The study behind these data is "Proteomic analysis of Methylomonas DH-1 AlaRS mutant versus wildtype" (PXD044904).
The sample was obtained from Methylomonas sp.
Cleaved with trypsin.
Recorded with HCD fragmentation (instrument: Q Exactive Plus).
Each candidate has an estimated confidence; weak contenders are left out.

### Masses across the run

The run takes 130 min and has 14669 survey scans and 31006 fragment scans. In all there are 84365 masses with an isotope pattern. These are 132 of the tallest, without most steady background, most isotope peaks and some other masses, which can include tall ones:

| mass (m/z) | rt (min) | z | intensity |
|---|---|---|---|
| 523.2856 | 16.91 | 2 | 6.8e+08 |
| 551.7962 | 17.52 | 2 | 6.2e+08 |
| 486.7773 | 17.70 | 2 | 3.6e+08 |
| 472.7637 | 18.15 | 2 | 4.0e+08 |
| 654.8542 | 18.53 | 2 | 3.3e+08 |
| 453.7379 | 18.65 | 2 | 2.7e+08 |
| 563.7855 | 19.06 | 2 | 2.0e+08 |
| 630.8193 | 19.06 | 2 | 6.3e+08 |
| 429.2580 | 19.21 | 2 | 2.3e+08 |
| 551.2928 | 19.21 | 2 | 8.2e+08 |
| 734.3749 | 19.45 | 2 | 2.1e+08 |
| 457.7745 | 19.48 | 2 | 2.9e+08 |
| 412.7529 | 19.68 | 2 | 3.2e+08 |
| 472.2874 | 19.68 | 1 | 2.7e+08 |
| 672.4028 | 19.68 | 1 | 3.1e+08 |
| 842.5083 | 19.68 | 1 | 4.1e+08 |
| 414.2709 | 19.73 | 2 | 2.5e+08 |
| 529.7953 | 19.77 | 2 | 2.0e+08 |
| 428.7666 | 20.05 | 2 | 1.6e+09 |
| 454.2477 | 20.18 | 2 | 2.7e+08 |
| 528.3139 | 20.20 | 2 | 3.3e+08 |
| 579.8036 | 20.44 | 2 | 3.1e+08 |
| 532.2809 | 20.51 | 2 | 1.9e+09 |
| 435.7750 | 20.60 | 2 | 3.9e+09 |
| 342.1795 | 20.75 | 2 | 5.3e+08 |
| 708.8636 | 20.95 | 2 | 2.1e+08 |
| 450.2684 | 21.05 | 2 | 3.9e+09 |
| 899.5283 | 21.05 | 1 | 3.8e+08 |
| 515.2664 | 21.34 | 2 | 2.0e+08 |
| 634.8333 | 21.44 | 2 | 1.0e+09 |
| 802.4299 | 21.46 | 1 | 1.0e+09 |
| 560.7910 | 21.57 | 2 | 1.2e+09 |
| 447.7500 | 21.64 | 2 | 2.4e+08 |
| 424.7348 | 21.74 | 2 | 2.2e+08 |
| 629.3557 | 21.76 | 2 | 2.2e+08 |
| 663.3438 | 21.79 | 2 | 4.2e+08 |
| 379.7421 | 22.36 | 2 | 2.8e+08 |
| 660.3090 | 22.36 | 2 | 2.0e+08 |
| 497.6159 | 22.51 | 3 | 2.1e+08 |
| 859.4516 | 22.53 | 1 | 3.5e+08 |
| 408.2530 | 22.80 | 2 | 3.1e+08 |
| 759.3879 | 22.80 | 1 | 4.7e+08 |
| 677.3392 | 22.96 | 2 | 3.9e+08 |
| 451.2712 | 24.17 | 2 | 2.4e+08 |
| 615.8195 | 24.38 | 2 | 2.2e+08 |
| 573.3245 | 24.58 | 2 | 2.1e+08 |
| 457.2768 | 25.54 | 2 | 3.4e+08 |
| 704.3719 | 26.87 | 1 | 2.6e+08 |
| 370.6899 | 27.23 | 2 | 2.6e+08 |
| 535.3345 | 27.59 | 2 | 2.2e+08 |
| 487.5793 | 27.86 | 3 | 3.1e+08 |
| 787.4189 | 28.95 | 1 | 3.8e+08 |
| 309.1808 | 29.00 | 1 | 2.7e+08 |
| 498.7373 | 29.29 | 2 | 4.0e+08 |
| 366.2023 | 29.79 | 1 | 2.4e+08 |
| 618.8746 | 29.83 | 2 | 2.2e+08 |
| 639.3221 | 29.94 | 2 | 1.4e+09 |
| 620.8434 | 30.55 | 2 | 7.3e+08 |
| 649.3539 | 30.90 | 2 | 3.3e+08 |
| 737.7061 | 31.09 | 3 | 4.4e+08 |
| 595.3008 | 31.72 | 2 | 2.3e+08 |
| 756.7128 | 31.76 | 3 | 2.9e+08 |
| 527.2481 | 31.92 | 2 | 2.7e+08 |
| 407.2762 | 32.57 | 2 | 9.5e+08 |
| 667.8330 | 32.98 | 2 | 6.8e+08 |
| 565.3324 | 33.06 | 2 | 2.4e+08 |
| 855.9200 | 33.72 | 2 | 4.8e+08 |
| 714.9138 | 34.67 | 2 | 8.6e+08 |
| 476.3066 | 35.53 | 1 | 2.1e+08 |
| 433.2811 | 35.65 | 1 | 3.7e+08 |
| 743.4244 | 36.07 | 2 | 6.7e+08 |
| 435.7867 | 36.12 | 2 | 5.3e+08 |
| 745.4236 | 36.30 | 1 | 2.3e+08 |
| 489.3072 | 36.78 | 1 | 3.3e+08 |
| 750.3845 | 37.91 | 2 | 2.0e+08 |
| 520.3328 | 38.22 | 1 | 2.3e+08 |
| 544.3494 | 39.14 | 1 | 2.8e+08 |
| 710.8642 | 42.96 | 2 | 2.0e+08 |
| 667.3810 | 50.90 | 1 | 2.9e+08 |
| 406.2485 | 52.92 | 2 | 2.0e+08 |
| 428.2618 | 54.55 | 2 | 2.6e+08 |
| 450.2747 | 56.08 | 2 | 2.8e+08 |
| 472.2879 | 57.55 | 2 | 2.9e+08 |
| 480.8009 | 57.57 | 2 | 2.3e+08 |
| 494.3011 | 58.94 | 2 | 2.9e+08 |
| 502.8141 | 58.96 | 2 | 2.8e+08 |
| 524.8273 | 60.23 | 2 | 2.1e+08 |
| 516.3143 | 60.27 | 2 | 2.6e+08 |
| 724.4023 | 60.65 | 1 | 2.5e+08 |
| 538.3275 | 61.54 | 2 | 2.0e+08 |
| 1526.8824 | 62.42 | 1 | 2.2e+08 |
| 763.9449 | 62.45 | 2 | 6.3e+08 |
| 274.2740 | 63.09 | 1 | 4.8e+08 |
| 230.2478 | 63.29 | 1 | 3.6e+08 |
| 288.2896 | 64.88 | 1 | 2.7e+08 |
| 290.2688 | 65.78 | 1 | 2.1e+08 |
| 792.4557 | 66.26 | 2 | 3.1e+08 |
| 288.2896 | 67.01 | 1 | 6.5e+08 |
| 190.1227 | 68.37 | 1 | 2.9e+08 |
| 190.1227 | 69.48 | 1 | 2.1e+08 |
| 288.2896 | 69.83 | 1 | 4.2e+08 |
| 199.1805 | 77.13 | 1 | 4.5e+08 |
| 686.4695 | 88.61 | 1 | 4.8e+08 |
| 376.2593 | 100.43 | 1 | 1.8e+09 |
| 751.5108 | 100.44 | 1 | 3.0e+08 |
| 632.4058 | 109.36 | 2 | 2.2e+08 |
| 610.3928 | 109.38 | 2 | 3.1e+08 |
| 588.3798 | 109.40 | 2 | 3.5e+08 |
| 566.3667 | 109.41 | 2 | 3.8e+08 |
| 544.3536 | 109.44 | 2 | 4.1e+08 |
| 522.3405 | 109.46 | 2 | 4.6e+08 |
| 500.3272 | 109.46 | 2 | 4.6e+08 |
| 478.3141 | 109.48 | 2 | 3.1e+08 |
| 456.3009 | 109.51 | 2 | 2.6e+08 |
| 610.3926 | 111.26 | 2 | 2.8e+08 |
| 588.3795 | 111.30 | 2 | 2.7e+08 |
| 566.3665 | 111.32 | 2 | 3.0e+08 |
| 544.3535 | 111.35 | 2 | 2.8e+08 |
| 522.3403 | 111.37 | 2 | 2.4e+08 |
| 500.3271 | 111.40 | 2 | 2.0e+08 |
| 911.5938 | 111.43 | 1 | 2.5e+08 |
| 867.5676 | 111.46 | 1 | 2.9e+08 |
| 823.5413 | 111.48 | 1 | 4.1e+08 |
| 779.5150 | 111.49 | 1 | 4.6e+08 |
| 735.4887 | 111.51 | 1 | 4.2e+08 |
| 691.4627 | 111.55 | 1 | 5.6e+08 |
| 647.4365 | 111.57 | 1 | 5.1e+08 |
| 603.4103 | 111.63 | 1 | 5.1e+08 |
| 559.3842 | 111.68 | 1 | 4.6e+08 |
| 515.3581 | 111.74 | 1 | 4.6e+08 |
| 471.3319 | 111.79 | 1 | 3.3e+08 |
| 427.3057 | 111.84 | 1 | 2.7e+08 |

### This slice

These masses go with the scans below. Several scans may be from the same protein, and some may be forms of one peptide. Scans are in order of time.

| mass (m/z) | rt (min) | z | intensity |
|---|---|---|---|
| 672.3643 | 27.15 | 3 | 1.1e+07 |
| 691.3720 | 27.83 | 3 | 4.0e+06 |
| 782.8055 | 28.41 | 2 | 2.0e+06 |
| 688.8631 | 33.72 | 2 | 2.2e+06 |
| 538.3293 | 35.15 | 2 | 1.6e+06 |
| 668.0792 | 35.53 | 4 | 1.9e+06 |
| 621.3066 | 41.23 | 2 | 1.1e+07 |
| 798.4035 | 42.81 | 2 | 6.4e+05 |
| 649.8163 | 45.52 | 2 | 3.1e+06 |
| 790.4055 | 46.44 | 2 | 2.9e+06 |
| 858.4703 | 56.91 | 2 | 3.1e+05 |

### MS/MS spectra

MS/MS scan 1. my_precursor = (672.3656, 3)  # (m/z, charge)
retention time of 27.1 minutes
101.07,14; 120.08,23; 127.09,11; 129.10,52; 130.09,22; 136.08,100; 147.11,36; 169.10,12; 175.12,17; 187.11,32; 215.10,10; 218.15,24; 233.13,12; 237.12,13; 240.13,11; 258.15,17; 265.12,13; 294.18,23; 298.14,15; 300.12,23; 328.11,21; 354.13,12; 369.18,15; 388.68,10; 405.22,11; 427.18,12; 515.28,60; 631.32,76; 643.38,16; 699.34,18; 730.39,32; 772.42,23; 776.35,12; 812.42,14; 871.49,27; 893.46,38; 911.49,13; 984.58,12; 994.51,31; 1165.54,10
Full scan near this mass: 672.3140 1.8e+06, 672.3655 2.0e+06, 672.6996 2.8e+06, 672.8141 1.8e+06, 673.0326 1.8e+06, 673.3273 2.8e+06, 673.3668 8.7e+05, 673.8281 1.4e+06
Match: YPTTQQGLAALVEKPAEAK
Probability: 90%
Next best: nothing close
Explained peaks: 136.08 Y immonium, 515.28 y5, 129.10 y1-H2O, 147.11 y1, 871.49 y8, 218.15 y2, 772.42 y7, 130.09 y1-NH3, 258.15 y5^2+, 643.38 y6, 298.14 PAE internal, 369.18 PAEA internal, 101.07 Q immonium, 984.58 y9, 233.13 a2, 776.35 b7

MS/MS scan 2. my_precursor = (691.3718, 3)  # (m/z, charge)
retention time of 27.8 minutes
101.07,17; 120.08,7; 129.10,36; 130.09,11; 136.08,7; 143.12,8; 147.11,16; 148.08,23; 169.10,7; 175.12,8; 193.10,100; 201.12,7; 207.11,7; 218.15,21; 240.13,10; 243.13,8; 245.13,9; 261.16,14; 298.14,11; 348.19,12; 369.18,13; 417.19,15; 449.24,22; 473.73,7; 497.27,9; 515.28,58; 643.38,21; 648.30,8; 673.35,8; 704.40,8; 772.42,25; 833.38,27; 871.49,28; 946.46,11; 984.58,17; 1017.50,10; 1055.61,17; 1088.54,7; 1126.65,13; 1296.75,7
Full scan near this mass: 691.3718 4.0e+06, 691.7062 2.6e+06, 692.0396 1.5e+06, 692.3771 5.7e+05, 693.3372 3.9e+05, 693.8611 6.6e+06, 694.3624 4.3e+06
Against scan 1, this peptide measures about 57.02 Da heavier. Shared peaks include that scan's y1, y2, y5, y6, y7, y8 and y9. Shifted by that mass: that scan's b7 to 833.38.
Match: [Carbamidomethyl]-YPTTQQGLAALVEKPAEAK
Probability: 75%
Next best: other [25%]
Explained peaks: 193.10 a1, 515.28 y5, 129.10 y1-H2O, 871.49 y8, 833.38 b7, 772.42 y7, 218.15 y2, 643.38 y6, 1055.61 y10, 984.58 y9, 101.07 Q immonium, 147.11 y1, 369.18 PAEA internal, 1126.65 y11, 130.09 y1-NH3, 298.14 PAE internal, 946.46 b8, 1017.50 b9, 497.27 y5-H2O, 704.40 y14-NH3^2+, 648.30 b5, 1296.75 y13, 1088.54 b10, 169.10 PA internal, 201.12 y2-NH3, 136.08 Y immonium

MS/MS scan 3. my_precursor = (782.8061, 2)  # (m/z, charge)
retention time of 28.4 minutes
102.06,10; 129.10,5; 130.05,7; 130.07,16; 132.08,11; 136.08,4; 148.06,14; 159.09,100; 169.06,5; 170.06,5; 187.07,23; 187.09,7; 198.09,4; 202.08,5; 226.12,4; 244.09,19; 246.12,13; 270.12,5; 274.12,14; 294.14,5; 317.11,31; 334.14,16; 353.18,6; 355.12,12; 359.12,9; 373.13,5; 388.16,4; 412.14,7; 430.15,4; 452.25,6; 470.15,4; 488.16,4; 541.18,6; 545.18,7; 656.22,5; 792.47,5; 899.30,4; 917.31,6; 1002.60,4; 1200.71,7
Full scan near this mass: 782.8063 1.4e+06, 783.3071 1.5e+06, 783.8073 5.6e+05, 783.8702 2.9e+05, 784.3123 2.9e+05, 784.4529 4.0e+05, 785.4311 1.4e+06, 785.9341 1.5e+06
Match: EGGEGEDQDINSWE
Probability: 99%
Next best: nothing close
Explained peaks: 159.09 W immonium, 187.07 b2, 244.09 b3, 334.14 y2, 274.12 SW internal, 148.06 y1, 246.12 SW-CO internal, 355.12 b4-H2O, 102.06 a1, 359.12 DQD internal, 412.14 b5-H2O, 130.05 y1-H2O, 541.18 b6-H2O, 917.31 b9, 202.08 NS internal, 169.06 b2-H2O, 373.13 b4, 656.22 b7-H2O, 899.30 b9-H2O, 388.16 NSW internal, 488.16 EDQD internal

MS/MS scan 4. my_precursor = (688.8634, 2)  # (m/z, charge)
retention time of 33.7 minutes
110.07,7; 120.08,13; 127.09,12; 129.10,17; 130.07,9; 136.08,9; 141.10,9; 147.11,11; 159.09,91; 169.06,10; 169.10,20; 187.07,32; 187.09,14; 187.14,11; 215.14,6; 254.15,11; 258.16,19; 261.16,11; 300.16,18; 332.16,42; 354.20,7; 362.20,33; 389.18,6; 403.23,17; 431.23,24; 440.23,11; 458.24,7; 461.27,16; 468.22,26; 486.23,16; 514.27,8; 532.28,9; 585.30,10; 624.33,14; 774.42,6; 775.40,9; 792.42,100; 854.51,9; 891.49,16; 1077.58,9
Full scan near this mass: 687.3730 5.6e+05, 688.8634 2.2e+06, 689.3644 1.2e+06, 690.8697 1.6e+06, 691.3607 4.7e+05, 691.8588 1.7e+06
Match: EGIWVPAYVTNK
Probability: 50%
Next best: EGLWVPAYVTNK [50%]
Mass alone cannot separate the I and L versions.
Explained peaks (first sequence): 792.42 y7, 159.09 W immonium, 332.16 PAY internal, 362.20 y3, 187.07 b2, 468.22 b4-H2O, 431.23 VPAY internal, 169.10 PA internal, 300.16 b3, 129.10 y1-H2O, 486.23 b4, 891.49 y8, 461.27 y4, 624.33 y5, 261.16 y2, 147.11 y1, 169.06 b2-H2O, 585.30 b5, 141.10 PA-CO internal, 1077.58 y9, 136.08 Y immonium, 775.40 y7-NH3, 532.28 PAYVT internal, 458.24 a4, 774.42 y7-H2O

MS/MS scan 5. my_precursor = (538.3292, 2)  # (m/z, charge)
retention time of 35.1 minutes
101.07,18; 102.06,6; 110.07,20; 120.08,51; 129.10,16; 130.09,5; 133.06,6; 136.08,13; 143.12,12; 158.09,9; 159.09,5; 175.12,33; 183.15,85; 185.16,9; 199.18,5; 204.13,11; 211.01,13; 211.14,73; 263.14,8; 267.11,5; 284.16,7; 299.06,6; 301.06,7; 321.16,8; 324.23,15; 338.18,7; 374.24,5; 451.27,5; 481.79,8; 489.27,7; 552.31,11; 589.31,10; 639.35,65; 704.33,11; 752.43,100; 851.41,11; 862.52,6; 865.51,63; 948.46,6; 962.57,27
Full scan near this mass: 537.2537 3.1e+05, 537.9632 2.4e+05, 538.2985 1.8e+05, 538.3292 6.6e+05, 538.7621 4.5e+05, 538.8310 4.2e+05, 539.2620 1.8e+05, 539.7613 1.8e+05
Match: IPLLSTIYR
Probability: 99%
Next best: nothing close
Explained peaks: 752.43 y6, 183.15 a2, 211.14 b2, 639.35 y5, 865.51 y7, 175.12 y1, 962.57 y8, 324.23 b3, 136.08 Y immonium, 552.31 y4, 158.09 y1-NH3, 321.16 y2-NH3, 481.79 y8^2+, 338.18 y2, 451.27 y3

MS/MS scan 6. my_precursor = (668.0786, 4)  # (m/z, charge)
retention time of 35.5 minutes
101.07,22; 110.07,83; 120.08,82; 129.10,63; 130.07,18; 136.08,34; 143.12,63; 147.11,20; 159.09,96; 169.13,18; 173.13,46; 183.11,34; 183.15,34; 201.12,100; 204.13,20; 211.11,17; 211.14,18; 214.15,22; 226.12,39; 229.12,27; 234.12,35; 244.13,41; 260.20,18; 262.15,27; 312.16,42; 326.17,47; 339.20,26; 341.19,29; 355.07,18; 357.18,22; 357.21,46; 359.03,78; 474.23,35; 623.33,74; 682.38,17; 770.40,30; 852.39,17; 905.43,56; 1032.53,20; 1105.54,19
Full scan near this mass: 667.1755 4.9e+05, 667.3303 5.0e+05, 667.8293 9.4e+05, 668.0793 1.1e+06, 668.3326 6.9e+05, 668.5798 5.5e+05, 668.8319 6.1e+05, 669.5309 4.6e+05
Match: DKIPLDPWNQEYHYVFPGQHGK as its M+1 isotope
Probability: 90%
Next best: nothing close
Explained peaks: 201.12 LD-CO internal, 159.09 W immonium, 110.07 H immonium, 120.08 F immonium, 623.33 y6, 129.10 y1-H2O, 326.17 PLD internal, 357.21 b3, 244.13 b2, 226.12 b2-H2O, 183.15 IP-CO internal, 136.08 Y immonium, 770.40 y7, 341.19 y3, 229.12 LD internal, 339.20 b3-H2O, 101.07 Q immonium, 204.13 y2, 1032.53 y9, 147.11 y1, 211.14 IP internal, 682.38 b6, 852.39 y14^2+

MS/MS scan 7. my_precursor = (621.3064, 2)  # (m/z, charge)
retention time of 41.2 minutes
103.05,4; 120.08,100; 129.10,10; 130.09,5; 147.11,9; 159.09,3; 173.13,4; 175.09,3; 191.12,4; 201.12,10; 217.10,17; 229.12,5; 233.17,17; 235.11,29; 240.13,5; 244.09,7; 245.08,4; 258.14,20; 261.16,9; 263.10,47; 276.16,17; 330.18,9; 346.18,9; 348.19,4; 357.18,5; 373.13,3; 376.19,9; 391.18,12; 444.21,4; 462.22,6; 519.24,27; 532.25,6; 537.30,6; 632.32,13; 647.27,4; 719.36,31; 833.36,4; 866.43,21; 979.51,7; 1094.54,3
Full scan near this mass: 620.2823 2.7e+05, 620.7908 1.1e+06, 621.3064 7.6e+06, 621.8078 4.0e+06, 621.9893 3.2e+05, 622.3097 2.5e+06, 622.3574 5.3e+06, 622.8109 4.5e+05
Match: FDLFSLGADEK
Probability: 99%
Next best: nothing close
Explained peaks: 120.08 F immonium, 263.10 b2, 719.36 y7, 235.11 a2, 519.24 y5, 866.43 y8, 258.14 y2-H2O, 276.16 y2, 233.17 LF-CO internal, 632.32 y6, 391.18 y3, 129.10 y1-H2O, 201.12 SL internal, 147.11 y1, 261.16 LF internal, 376.19 b3, 979.51 y9, 244.09 GAD internal, 462.22 y4, 229.12 DL internal, 357.18 LGAD internal, 130.09 y1-NH3, 173.13 SL-CO internal, 245.08 DE internal, 348.19 a3, 444.21 y4-H2O, 1094.54 y10

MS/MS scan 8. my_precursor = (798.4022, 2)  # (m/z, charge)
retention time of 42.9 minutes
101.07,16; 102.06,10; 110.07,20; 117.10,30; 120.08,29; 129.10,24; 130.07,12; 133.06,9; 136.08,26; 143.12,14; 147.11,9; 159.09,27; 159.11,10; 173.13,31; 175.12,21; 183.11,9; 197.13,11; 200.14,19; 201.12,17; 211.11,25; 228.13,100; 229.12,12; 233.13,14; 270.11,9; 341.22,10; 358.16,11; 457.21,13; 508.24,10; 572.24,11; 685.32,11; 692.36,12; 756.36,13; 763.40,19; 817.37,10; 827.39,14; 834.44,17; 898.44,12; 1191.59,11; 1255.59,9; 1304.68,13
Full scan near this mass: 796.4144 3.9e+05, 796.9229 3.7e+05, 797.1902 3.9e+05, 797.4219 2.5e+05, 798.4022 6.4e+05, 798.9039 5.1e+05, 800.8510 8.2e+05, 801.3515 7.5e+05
Match: VQIEDLAAALDM[Oxidation]YK
Probability: 99%
Next best: nothing close
Explained peaks: 228.13 b2, 136.08 Y immonium, 211.11 b2-NH3, 129.10 y1-H2O, 200.14 a2, 763.40 y7-CH4SO, 834.44 y8-CH4SO, 101.07 Q immonium, 827.39 y7, 756.36 y6, 457.21 y3, 1304.68 y12-CH4SO, 898.44 y8, 692.36 y6-CH4SO, 1191.59 y11-CH4SO, 572.24 y4, 358.16 IED internal, 685.32 y5, 508.24 y4-CH4SO, 341.22 b3, 102.06 E immonium, 147.11 y1, 1255.59 y11

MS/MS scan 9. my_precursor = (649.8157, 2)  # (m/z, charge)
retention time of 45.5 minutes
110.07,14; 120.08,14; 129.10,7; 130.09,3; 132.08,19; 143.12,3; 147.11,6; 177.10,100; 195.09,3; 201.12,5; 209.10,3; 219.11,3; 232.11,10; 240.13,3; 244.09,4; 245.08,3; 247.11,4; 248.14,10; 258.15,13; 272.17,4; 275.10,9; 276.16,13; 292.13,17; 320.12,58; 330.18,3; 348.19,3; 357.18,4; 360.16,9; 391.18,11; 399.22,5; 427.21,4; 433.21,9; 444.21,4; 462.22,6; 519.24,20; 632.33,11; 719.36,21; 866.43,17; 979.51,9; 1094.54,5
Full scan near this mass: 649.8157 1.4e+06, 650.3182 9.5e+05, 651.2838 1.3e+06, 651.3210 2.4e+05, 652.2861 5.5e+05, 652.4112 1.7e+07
Against scan 7, the neutral mass is about 57.02 Da heavier. Recurring here: scan 7's y3, y4, y5, y6, y7, y8, y9 and y10. Moved by the same mass: that scan's b2 to 320.12, b3 to 433.21.
Match: [Carbamidomethyl]-FDLFSLGADEK
Probability: 85%
Next best: other [15%]
Explained peaks: 177.10 a1, 320.12 b2, 719.36 y7, 519.24 y5, 866.43 y8, 292.13 a2, 120.08 F immonium, 276.16 y2, 258.15 y2-H2O, 632.33 y6, 391.18 y3, 433.21 b3, 979.51 y9, 129.10 y1-H2O, 147.11 y1, 462.22 y4, 201.12 SL internal, 1094.54 y10, 244.09 GAD internal, 444.21 y4-H2O, 357.18 LGAD internal, 330.18 LFS-H2O internal, 348.19 LFS internal, 245.08 DE internal, 130.09 y1-NH3

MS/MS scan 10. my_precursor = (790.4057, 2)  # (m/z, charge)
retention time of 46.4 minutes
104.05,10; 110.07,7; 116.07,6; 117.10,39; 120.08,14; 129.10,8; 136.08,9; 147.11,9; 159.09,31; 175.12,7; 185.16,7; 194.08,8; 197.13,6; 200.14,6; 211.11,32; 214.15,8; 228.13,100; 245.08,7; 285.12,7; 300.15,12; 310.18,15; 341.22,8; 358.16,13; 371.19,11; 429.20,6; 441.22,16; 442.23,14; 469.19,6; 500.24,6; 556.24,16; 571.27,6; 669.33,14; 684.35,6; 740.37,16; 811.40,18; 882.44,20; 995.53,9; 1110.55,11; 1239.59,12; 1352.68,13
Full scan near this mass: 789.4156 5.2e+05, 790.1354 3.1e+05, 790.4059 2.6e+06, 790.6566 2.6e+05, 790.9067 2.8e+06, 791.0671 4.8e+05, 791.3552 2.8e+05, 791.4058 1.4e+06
Compared with scan 8, this peptide measures about 15.99 Da lighter. Recurring here: scan 8's b2, b3 and y1. Shifted by that mass: that scan's y3 to 441.22, y4 to 556.24, y5 to 669.33, y6 to 740.37, y7 to 811.40.
Match: VQIEDLAAALDMYK
Probability: 99%
Next best: nothing close
Explained peaks: 228.13 b2, 211.11 b2-NH3, 882.44 y8, 811.40 y7, 740.37 y6, 556.24 y4, 441.22 y3, 310.18 y2, 669.33 y5, 1352.68 y12, 358.16 IED internal, 1239.59 y11, 300.15 DLA internal, 1110.55 y10, 371.19 QIE internal, 104.05 M immonium, 147.11 y1, 995.53 y9, 136.08 Y immonium, 341.22 b3, 129.10 y1-H2O, 245.08 ED internal, 200.14 a2, 429.20 EDLA internal

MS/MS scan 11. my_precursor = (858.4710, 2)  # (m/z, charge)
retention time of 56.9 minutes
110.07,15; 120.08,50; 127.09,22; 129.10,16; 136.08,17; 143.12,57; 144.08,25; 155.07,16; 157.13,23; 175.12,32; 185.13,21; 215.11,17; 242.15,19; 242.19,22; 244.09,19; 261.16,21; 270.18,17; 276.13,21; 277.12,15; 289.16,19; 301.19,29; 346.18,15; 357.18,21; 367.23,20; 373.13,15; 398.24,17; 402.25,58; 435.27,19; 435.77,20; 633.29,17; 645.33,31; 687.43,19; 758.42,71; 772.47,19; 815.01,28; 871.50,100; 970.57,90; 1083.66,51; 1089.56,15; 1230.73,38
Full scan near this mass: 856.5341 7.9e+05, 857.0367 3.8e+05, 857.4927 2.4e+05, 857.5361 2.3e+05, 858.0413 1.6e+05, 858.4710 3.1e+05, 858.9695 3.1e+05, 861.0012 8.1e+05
Match: LAGDEFLVILQDIGGR
Probability: 99%
Next best: nothing close
Explained peaks: 871.50 y8, 970.57 y9, 758.42 y7, 402.25 y4, 1083.66 y10, 120.08 F immonium, 1230.73 y11, 175.12 y1, 645.33 y6, 157.13 a2, 357.18 b4, 185.13 b2, 261.16 FL internal, 242.15 b3, 289.16 y3, 244.09 QD internal, 215.11 y2-NH3, 633.29 b6, 277.12 EF internal, 373.13 AGDE internal

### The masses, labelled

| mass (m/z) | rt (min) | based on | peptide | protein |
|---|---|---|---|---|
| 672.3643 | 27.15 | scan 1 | YPTTQQGLAALVEKPAEAK | Type II secretion system core protein G (A0A291IJL5) |
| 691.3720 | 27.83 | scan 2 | [Carbamidomethyl]-YPTTQQGLAALVEKPAEAK (uncertain) | Type II secretion system core protein G (A0A291IJL5), if the peptide is right |
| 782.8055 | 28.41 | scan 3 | EGGEGEDQDINSWE | Type II secretion system core protein G (A0A291IJL5) |
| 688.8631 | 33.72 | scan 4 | EGIWVPAYVTNK (I or L uncertain) | DUF502 domain-containing protein (A0A177NBI2) |
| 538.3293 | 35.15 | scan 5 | IPLLSTIYR | DUF502 domain-containing protein (A0A177NBI2) |
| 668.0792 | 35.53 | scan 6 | DKIPLDPWNQEYHYVFPGQHGK as its M+1 isotope | Type II secretion system core protein G (A0A291IJL5) |
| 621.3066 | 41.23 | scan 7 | FDLFSLGADEK | Type II secretion system core protein G (A0A291IJL5) |
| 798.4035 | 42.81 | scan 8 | VQIEDLAAALDM[Oxidation]YK | Type II secretion system core protein G (A0A291IJL5) |
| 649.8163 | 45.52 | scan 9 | [Carbamidomethyl]-FDLFSLGADEK | Type II secretion system core protein G (A0A291IJL5) |
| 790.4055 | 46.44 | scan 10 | VQIEDLAAALDMYK | Type II secretion system core protein G (A0A291IJL5) |
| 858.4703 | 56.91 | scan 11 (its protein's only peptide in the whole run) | LAGDEFLVILQDIGGR | PAS domain S-box protein (A0A177NIQ3) (rests on one peptide) |

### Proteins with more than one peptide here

- Scans 1, 3, 6, 7, 8, 9 and 10: 5 peptides of Type II secretion system core protein G (A1356_20855, A0A291IJL5, Methylomonas koyamae). These scans cover residues 48-61, 67-85 and 95-141 of its 141 residues. Scan 2 may belong here too.
- Scans 4 and 5: 2 peptides of DUF502 domain-containing protein (A1355_12515, A0A177NBI2, Methylomonas koyamae). These scans cover residues 85-93 and 121-132 of its 192 residues.